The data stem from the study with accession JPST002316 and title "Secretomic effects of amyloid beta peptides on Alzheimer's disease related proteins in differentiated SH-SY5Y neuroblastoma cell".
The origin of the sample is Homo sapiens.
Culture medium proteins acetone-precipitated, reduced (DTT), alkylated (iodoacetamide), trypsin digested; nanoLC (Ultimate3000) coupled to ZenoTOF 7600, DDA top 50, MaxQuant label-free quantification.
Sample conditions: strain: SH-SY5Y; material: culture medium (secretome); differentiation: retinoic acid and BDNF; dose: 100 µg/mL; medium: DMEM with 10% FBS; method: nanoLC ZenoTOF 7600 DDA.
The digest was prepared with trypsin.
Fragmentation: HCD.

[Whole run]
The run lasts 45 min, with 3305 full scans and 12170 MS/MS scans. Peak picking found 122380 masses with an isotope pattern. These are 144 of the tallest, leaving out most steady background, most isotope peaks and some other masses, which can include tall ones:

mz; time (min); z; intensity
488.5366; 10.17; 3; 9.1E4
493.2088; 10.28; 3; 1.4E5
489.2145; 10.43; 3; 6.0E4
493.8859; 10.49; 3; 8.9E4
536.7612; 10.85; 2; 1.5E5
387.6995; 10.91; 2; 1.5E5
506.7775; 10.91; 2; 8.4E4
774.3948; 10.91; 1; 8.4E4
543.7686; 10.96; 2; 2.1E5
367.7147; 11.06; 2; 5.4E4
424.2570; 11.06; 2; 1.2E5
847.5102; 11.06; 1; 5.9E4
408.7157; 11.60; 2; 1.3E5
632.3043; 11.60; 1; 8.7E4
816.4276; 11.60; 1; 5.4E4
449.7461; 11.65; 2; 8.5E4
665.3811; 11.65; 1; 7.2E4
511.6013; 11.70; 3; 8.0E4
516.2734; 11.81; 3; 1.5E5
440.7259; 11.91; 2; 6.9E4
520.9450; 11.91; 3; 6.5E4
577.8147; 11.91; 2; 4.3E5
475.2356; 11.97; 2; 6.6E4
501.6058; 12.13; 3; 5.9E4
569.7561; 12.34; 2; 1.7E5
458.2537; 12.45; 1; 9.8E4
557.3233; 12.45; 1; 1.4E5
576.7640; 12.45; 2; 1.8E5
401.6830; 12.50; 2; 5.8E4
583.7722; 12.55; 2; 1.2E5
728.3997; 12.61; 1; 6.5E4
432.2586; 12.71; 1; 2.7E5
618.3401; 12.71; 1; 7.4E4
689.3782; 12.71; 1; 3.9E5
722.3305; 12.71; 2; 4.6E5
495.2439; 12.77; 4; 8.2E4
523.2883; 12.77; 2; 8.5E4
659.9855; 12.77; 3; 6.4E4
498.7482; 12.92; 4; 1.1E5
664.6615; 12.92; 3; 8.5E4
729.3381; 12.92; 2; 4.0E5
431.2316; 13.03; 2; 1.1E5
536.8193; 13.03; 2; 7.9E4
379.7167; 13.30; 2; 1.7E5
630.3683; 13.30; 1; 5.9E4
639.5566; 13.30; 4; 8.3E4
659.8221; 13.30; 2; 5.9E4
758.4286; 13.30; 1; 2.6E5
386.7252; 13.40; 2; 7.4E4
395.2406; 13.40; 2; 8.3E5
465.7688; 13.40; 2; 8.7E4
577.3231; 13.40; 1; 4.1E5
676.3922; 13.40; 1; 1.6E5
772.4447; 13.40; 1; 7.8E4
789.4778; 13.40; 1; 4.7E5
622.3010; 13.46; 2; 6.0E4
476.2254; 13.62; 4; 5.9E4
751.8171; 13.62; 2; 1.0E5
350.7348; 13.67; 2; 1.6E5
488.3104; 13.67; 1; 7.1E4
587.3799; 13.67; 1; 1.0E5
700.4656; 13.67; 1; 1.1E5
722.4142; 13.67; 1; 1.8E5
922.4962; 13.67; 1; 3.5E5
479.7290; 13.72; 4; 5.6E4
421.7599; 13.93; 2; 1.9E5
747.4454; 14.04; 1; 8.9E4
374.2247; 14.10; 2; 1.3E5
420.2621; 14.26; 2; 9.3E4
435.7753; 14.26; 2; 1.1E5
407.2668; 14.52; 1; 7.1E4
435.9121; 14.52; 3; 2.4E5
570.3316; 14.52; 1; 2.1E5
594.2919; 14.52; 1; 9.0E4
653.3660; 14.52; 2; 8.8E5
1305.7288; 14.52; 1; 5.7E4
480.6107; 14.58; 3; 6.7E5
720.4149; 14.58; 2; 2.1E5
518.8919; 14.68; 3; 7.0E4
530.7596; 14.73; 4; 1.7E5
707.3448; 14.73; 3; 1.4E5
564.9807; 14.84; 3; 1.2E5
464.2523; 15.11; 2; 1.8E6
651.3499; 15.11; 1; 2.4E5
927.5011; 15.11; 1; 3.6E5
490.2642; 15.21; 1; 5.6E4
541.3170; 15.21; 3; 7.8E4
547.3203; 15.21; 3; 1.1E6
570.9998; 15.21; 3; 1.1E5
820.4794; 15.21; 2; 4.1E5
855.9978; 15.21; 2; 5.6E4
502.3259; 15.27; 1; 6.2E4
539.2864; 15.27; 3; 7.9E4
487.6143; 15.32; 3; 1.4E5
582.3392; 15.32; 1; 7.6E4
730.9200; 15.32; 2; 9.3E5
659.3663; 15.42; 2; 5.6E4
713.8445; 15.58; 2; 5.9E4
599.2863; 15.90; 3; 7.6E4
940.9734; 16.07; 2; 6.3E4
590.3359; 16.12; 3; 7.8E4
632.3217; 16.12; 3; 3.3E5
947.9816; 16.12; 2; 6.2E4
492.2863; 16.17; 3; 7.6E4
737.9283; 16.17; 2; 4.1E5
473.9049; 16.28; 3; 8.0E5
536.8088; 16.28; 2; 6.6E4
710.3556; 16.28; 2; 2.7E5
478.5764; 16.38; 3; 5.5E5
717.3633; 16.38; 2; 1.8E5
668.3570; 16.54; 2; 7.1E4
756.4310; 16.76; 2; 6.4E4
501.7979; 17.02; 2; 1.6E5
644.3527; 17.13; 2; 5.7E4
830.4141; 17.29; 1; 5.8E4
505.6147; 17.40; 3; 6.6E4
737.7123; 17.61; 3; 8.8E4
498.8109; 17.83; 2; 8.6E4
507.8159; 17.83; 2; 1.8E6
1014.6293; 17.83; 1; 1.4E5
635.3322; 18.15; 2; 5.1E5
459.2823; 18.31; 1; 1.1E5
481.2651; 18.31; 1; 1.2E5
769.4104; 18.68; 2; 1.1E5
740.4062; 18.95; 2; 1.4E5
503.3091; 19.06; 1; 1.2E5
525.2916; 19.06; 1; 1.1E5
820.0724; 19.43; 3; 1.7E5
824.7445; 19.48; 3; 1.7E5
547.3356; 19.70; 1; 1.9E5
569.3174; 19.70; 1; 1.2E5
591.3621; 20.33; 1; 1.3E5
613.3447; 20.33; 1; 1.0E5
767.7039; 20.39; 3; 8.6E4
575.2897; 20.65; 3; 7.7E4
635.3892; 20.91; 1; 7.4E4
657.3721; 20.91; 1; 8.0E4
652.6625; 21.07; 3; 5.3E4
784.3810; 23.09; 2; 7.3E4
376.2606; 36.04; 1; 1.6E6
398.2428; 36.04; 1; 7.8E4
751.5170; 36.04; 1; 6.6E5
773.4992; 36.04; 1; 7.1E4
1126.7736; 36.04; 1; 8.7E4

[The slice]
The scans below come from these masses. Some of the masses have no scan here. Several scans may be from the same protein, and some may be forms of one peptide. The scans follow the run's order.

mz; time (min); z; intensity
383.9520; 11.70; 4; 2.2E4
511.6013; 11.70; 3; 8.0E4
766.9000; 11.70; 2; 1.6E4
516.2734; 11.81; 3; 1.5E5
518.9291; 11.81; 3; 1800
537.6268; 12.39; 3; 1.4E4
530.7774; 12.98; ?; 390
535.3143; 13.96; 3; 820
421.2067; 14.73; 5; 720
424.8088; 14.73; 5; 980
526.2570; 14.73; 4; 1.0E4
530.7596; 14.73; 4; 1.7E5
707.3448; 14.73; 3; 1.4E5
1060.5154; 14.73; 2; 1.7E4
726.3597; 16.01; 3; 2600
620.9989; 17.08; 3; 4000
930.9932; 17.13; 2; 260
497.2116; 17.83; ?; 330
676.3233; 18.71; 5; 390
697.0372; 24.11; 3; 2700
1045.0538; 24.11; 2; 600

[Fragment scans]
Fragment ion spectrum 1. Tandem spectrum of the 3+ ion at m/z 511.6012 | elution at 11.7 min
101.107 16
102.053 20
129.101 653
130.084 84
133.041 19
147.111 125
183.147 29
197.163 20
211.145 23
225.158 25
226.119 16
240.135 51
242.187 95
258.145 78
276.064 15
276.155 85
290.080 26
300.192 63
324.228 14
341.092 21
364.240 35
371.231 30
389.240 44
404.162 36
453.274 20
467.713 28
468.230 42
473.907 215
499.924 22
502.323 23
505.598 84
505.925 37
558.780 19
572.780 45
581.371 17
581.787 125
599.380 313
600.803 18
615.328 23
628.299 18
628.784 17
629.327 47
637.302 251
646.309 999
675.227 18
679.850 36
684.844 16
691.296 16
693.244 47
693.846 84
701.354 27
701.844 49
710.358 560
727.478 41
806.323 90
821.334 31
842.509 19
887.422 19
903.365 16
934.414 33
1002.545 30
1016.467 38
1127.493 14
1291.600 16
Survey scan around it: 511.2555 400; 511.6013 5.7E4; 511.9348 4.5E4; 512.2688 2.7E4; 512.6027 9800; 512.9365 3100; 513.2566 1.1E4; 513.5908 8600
Proposed sequence: LKEC[Carbamidomethyl]C[Carbamidomethyl]DKPLLEK
How sure: confident
Marked peaks: 101.107: imm. K, 130.084: y1-NH3, 147.111: y1, 211.145: internal PL, 225.158: b2-NH3, 242.187: b2, 258.145: y2-H2O, 276.064: internal C[Carbamidomethyl]D, 276.155: y2, 290.080: internal EC[Carbamidomethyl], 300.192: y5^2, 324.228: internal PLL, 364.240: y6^2, 371.231: b3, 389.240: y3, 404.162: internal C[Carbamidomethyl]DK, 453.274: internal PLLE, 467.713: b7^2, 473.907: y11^3, 502.323: y4, 505.598: precursor-H2O^3, 505.925: precursor-NH3^3, 572.780: b9^2, 581.371: y5-H2O, 581.787: y9^2, 599.380: y5, 629.327: b10^2, 637.302: y10-H2O^2, 646.309: y10^2, 684.844: b11-H2O^2, 691.296: b5, 693.846: b11^2, 701.354: y11-H2O^2, 701.844: y11-NH3^2, 710.358: y11^2, 727.478: y6, 806.323: b6, 842.509: y7, 934.414: b7, 1002.545: y8, 1291.600: y10

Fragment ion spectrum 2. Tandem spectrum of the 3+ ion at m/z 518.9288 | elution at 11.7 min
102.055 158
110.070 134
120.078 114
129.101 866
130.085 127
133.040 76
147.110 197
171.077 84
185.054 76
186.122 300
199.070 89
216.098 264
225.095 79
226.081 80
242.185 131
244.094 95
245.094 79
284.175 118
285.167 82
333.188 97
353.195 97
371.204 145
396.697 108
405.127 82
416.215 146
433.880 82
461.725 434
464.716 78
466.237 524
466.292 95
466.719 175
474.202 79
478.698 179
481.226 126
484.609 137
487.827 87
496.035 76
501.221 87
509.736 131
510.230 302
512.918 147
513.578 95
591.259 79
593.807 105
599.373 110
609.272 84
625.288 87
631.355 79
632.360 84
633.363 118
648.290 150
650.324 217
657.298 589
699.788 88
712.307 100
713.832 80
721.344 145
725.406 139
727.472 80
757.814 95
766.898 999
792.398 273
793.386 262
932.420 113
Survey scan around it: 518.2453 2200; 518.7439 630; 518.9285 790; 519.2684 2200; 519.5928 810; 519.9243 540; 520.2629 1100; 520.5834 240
Proposed sequence: LKEC[Carbamidomethyl]C[Carbamidomethyl]DKPLLEK, carrying a sodium ion in place of a proton (+21.982 Da) at an undetermined site
How sure: tentative
Marked peaks: 102.055: imm. E, 129.101: y1-H2O, 130.085: y1-NH3, 242.185: b2, 478.698: b7^2, 512.918: precursor-H2O^3, 599.373: y5, 648.290: y10-H2O^2, 657.298: y10^2, 721.344: y11^2, 727.472: y6

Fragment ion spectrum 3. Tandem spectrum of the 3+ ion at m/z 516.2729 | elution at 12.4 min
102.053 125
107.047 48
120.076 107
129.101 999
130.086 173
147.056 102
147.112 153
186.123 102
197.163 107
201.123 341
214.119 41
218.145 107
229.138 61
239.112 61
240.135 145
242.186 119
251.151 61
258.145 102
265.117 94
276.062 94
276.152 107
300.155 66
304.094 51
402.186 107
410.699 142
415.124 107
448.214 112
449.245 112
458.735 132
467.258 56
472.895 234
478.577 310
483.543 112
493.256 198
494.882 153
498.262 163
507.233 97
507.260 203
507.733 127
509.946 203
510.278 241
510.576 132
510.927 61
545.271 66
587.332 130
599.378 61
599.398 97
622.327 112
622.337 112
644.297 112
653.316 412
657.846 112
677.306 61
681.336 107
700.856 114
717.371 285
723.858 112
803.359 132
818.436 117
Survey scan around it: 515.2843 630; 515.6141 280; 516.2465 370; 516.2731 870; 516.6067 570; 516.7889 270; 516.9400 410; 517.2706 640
Proposed sequence: LKEC[Carbamidomethyl]C[Carbamidomethyl]EKPLLEK
How sure: leaning
Alternative assignments: LKE[Methyl]C[Carbamidomethyl]C[Carbamidomethyl]DKPLLEK (doubtful)
The evidence is split between these peptides.
From: Albumin (ALB, P02768), if the peptide is right
Marked peaks for the leading candidate: 130.086: y1-NH3, 147.112: y1, 242.186: b2, 258.145: y2-H2O, 276.152: y2, 478.577: y11^3, 599.378: y5, 644.297: y10-H2O^2, 653.316: y10^2, 700.856: b11^2, 717.371: y11^2

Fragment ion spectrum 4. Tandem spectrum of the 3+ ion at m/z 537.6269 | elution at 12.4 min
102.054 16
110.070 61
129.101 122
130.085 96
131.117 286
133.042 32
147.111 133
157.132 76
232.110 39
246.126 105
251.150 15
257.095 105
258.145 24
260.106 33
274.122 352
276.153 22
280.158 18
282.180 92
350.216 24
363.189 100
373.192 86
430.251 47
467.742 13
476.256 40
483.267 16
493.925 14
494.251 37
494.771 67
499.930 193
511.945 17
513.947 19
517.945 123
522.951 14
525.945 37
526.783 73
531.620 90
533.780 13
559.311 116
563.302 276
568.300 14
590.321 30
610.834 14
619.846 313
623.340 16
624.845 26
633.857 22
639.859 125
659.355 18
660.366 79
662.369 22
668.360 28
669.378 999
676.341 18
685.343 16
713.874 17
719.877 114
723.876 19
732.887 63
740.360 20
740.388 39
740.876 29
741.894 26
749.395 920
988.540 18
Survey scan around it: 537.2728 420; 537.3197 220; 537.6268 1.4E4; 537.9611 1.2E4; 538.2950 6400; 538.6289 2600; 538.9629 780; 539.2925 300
Proposed sequence: no peptide assigned

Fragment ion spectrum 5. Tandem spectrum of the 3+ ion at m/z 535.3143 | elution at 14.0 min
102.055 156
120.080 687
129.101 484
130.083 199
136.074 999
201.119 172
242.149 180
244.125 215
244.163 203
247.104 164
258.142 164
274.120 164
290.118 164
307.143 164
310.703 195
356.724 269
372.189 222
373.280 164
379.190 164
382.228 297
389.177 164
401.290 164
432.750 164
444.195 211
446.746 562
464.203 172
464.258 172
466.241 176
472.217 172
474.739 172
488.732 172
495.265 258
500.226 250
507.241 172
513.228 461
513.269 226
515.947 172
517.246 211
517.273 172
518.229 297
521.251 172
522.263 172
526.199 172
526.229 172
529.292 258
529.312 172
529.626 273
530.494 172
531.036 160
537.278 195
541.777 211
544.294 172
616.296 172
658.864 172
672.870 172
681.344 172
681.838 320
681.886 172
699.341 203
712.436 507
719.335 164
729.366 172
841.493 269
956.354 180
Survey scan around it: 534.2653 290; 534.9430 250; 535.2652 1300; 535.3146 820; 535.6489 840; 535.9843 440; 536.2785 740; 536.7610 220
Proposed sequence: LKH[Carbamidomethyl]LVDEPQNLIK
How sure: doubtful
Alternative assignments: LKHLVD[Carbamidomethyl]EPQNLIK (doubtful); LK[Carbamidomethyl]HLVDEPQNLIK (doubtful)
These differ only in where the modification sits.
Marked peaks for the leading candidate: 102.055: imm. E, 129.101: y1-H2O, 244.163: y4^2, 356.724: y6^2, 373.280: y3, 382.228: b6^2, 446.746: b7^2, 495.265: b8^2, 529.312: precursor-H2O^3, 529.626: precursor-NH3^3, 672.870: b11^2, 681.886: y11^2, 712.436: y6, 841.493: y7

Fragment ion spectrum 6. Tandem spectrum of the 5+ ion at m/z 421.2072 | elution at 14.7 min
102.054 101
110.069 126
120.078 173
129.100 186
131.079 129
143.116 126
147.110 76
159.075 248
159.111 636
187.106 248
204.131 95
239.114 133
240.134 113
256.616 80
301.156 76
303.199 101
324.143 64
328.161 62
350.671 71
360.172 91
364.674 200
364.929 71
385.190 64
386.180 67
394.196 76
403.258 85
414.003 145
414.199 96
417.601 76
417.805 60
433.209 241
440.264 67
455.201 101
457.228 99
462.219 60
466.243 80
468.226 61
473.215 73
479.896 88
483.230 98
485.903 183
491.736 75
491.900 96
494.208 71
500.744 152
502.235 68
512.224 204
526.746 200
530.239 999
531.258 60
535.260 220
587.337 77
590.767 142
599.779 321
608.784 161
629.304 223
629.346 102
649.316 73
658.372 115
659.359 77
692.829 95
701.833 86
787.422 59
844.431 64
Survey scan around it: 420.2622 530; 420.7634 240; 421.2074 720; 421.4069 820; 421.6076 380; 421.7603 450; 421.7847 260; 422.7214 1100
Proposed sequence: HTFSGVASVESSS[Dehydrated]GEAFHVGK
How sure: tentative
Alternative assignments: HTFSGVASVESS[Dehydrated]SGEAFHVGK (doubtful); HTFSGVASVE[Dehydrated]SSSGEAFHVGK (doubtful)
These differ only in where the modification sits.
Marked peaks for the leading candidate: 102.054: imm. E, 110.069: imm. H, 120.078: imm. F, 159.075: internal AS, 187.106: y2-NH3, 204.131: y2, 239.114: b2, 256.616: b5-H2O^2, 303.199: y3, 350.671: b7^2, 385.190: b8-H2O^2, 386.180: b3, 394.196: b8^2, 414.199: y8-NH3^2, 417.601: precursor-H2O^5, 417.805: precursor-NH3^5, 440.264: y4, 455.201: b4-H2O, 457.228: y9^2, 468.226: y14^3, 473.215: b4, 491.736: y10-H2O^2, 491.900: y15^3, 500.744: y10^2, 512.224: b5-H2O, 530.239: b5, 535.260: y11-H2O^2, 587.337: y5, 599.779: y12-H2O^2, 608.784: y12^2, 629.304: b6, 649.316: y13-H2O^2, 658.372: y6, 692.829: y14-H2O^2, 701.833: y14^2, 787.422: y7, 844.431: y8

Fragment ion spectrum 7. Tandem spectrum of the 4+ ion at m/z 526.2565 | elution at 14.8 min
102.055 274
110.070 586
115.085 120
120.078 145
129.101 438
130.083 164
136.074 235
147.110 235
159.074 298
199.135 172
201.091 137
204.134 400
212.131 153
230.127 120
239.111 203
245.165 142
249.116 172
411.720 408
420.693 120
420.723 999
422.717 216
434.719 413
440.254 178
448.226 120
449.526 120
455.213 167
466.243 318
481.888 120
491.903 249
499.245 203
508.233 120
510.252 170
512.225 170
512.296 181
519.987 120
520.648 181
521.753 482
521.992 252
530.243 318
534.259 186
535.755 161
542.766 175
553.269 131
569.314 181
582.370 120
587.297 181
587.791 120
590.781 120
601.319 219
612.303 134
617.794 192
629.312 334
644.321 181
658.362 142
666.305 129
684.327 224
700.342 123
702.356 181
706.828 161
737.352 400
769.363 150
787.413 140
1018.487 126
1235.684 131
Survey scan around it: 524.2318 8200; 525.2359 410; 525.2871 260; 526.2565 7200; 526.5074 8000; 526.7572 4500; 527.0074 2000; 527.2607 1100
Proposed sequence: HTFSGVAS[Dehydrated]VESSSGEAFHVGK
How sure: leaning
Alternative assignments: HTFSGVASVE[Dehydrated]SSSGEAFHVGK (doubtful)
These differ only in where the modification sits.
Marked peaks for the leading candidate: 102.055: imm. E, 110.070: imm. H, 120.078: imm. F, 129.101: y1-H2O, 147.110: y1, 204.134: y2, 239.111: b2, 422.717: y8^2, 434.719: b9^2, 440.254: y4, 466.243: y9^2, 491.903: y15^3, 499.245: b10^2, 512.225: b5-H2O, 521.753: precursor-H2O^4, 521.992: precursor-NH3^4, 530.243: b5, 542.766: b11^2, 553.269: y11^2, 617.794: y12^2, 629.312: b6, 658.362: y6, 700.342: b7, 737.352: y15^2, 769.363: b8, 787.413: y7, 1018.487: y10

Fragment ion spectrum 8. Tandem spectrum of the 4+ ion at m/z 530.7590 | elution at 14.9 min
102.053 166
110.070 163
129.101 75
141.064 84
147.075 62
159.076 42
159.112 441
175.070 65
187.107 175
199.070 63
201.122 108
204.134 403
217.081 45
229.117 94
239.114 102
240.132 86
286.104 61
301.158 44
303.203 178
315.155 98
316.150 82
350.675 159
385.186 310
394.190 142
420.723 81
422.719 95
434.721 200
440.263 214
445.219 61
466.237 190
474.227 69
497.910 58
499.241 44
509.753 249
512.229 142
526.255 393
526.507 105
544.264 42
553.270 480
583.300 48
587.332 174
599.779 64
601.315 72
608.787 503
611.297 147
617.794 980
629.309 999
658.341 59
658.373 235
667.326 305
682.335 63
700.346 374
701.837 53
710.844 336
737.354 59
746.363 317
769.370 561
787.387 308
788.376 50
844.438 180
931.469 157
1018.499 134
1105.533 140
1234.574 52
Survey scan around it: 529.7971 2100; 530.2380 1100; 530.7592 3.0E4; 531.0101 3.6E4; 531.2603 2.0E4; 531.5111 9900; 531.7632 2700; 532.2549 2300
Proposed sequence: HTFSGVASVESSSGEAFHVGK
How sure: confident
Marked peaks: 110.070: imm. H, 129.101: y1-H2O, 147.075: internal SS-CO, 159.076: internal AS, 175.070: internal SS, 187.107: y2-NH3, 204.134: y2, 217.081: internal ES, 239.114: b2, 303.203: y3, 315.155: b6^2, 316.150: internal SVE, 350.675: b7^2, 385.186: b8-H2O^2, 394.190: b8^2, 422.719: y8^2, 434.721: b9-H2O^2, 440.263: y4, 445.219: y13^3, 466.237: y9^2, 474.227: y14^3, 497.910: y15^3, 499.241: b10-H2O^2, 509.753: y10^2, 512.229: b5-H2O, 526.255: precursor-H2O^4, 526.507: precursor-NH3^4, 544.264: y11-H2O^2, 553.270: y11^2, 587.332: y5, 601.315: a6, 608.787: y12-H2O^2, 611.297: b6-H2O, 617.794: y12^2, 629.309: b6, 658.373: y6, 667.326: y13^2, 682.335: b7-H2O, 700.346: b7, 701.837: y14-H2O^2, 710.844: y14^2, 737.354: y15-H2O^2, 746.363: y15^2, 769.370: b8-H2O, 787.387: b8, 844.438: y8, 931.469: y9, 1018.499: y10, 1105.533: y11, 1234.574: y12

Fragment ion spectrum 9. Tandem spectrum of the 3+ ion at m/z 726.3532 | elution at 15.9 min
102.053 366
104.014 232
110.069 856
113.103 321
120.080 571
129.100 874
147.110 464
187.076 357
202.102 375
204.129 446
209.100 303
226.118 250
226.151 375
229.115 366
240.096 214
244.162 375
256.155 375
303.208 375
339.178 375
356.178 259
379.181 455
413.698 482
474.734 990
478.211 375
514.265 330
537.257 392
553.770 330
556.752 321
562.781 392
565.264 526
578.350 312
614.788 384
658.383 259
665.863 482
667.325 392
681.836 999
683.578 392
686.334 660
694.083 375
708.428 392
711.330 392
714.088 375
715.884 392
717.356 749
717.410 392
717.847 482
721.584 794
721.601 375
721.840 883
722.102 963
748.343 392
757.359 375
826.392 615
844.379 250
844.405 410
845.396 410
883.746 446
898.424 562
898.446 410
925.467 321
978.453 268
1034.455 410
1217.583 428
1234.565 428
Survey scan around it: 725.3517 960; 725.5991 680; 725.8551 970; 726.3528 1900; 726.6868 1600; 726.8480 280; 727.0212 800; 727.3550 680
Proposed sequence: H[Carbamidomethyl]TFSGVASVESSSGEAFHVGK
How sure: doubtful
Alternative assignments: [Carbamidomethyl]-HTFSGVASVESSSGEAFHVGK (doubtful)
These differ only in where the modification sits.
Marked peaks for the leading candidate: 102.053: imm. E, 110.069: imm. H, 120.080: imm. F, 147.110: y1, 303.208: y3, 379.181: b7^2, 413.698: b8-H2O^2, 614.788: b12-H2O^2, 667.325: y13^2, 686.334: b6, 757.359: b7, 826.392: b8-H2O, 844.405: b8, 925.467: b9-H2O, 978.453: b19-H2O^2, 1234.565: y12

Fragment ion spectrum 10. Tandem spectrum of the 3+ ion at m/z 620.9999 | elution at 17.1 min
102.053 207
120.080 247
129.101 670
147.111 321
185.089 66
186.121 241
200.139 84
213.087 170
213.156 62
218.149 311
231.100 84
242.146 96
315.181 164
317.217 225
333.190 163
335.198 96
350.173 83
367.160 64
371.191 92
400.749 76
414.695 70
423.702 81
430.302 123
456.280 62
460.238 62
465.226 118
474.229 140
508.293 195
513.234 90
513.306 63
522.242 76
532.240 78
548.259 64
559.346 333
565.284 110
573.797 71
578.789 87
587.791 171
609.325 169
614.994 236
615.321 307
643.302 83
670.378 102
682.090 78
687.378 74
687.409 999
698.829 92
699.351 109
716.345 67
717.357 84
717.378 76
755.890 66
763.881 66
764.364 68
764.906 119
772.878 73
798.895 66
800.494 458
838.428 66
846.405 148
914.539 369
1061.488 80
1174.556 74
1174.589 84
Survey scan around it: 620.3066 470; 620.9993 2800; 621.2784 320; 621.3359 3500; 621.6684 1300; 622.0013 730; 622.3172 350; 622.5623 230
Proposed sequence: IIMELDMQSIQDIIAK
How sure: fairly confident
From: ATP-binding cassette sub-family A member 10 (ABCA10, Q8WWZ4)
Marked peaks: 129.101: y1-H2O, 147.111: y1, 200.139: y2-H2O, 218.149: y2, 335.198: y6-H2O^2, 400.749: y7^2, 508.293: y9^2, 559.346: y5, 614.994: precursor-H2O^3, 615.321: precursor-NH3^3, 670.378: y6-NH3, 687.409: y6, 800.494: y7, 846.405: b7, 1061.488: b9, 1174.589: b10
Likely co-fragmented peptide: GKFPDATETDLQELVAK/3 at m/z 621.33, with 317.217: y3, 333.190: b3, 430.302: y4, 717.357: b7

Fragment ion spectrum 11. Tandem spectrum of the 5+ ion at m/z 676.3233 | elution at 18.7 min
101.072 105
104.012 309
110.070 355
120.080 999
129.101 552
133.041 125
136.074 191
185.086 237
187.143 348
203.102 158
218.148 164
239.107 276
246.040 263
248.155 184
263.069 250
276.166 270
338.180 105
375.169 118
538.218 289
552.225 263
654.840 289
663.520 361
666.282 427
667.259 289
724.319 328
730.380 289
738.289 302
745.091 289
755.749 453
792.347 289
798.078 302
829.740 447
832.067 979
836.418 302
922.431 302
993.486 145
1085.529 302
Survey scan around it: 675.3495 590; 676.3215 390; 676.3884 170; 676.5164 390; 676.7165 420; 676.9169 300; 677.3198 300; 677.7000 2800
Proposed sequence: SLHTLFGDKLC[Carbamidomethyl]TVATLRETYGEM[Oxidation]ADC[Propionamide]C[Carbamidomethyl]AK
How sure: tentative
From: Albumin (ALB, P02768), if the peptide is right
Marked peaks: 110.070: imm. H, 120.080: imm. F, 129.101: y1-H2O, 136.074: imm. Y, 218.148: y2, 338.180: b3, 375.169: internal LC[Carbamidomethyl]T, 552.225: y4, 663.520: precursor-CH4SO^5, 667.259: y5, 738.289: y6

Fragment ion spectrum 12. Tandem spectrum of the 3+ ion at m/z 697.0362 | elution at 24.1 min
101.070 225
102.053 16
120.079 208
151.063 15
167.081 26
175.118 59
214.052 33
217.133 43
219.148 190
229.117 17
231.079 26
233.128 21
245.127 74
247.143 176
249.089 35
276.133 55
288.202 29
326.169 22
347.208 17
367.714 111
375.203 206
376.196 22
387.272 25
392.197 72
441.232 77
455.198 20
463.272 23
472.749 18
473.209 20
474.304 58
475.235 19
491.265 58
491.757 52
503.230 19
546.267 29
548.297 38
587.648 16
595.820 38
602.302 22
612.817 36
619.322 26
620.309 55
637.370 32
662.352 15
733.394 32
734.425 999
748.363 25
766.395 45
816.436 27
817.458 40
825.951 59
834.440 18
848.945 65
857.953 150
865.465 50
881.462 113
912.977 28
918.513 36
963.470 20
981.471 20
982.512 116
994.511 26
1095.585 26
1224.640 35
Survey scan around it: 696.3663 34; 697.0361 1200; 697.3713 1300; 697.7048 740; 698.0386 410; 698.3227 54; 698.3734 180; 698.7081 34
Proposed sequence: VFQPFFVELTM[Oxidation]PYSVIR
How sure: confident
Marked peaks: 101.070: imm. Q, 120.079: imm. F, 175.118: y1, 217.133: internal PF-CO, 219.148: a2, 229.117: internal VE, 231.079: internal TM[Oxidation]-H2O, 245.127: internal PF, 247.143: b2, 249.089: internal TM[Oxidation], 276.133: internal FQ, 288.202: y2, 347.208: a3, 367.714: y6^2, 375.203: b3, 387.272: y3, 392.197: internal PFF, 441.232: y7^2, 474.304: y4, 491.265: internal PFFV, 491.757: y8^2, 548.297: y9^2, 602.302: b5-NH3, 612.817: y10^2, 619.322: b5, 620.309: internal PFFVE, 637.370: y5, 662.352: y11^2, 733.394: internal PFFVEL, 734.425: y6, 766.395: b6, 817.458: y7-CH4SO, 825.951: y14-CH4SO^2, 848.945: y14-H2O^2, 857.953: y14^2, 865.465: b7, 881.462: y7, 912.977: y15-H2O^2, 982.512: y8, 994.511: b8, 1095.585: y9, 1224.640: y10

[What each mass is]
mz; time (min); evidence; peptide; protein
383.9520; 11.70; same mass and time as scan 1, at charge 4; LKEC[Carbamidomethyl]C[Carbamidomethyl]DKPLLEK; -
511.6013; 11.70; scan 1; LKEC[Carbamidomethyl]C[Carbamidomethyl]DKPLLEK; -
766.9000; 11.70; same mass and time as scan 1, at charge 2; LKEC[Carbamidomethyl]C[Carbamidomethyl]DKPLLEK; -
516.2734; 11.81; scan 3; LKEC[Carbamidomethyl]C[Carbamidomethyl]EKPLLEK (uncertain); ALB, if the peptide is right
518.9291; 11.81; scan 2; LKEC[Carbamidomethyl]C[Carbamidomethyl]DKPLLEK with a sodium ion in place of a proton (+21.982 Da) (unlocalised) (only a guess); -
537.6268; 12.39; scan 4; unassigned; -
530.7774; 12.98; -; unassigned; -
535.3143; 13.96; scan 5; LKH[Carbamidomethyl]LVDEPQNLIK (only a guess); -
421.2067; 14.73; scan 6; HTFSGVASVESSS[Dehydrated]GEAFHVGK (site uncertain); -
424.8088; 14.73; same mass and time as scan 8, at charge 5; HTFSGVASVESSSGEAFHVGK; -
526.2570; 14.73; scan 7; HTFSGVAS[Dehydrated]VESSSGEAFHVGK (site uncertain); -
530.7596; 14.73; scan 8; HTFSGVASVESSSGEAFHVGK; -
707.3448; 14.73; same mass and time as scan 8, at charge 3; HTFSGVASVESSSGEAFHVGK; -
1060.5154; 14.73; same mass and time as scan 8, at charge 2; HTFSGVASVESSSGEAFHVGK; -
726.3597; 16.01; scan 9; H[Carbamidomethyl]TFSGVASVESSSGEAFHVGK (only a guess); -
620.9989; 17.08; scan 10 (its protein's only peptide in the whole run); IIMELDMQSIQDIIAK; ABCA10 (rests on one peptide)
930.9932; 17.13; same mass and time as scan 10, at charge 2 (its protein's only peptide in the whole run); IIMELDMQSIQDIIAK; ABCA10 (rests on one peptide)
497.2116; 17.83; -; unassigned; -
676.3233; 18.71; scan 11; SLHTLFGDKLC[Carbamidomethyl]TVATLRETYGEM[Oxidation]ADC[Propionamide]C[Carbamidomethyl]AK (only a guess); ALB, if the peptide is right
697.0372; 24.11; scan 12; VFQPFFVELTM[Oxidation]PYSVIR; -
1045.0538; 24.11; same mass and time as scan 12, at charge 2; VFQPFFVELTM[Oxidation]PYSVIR; -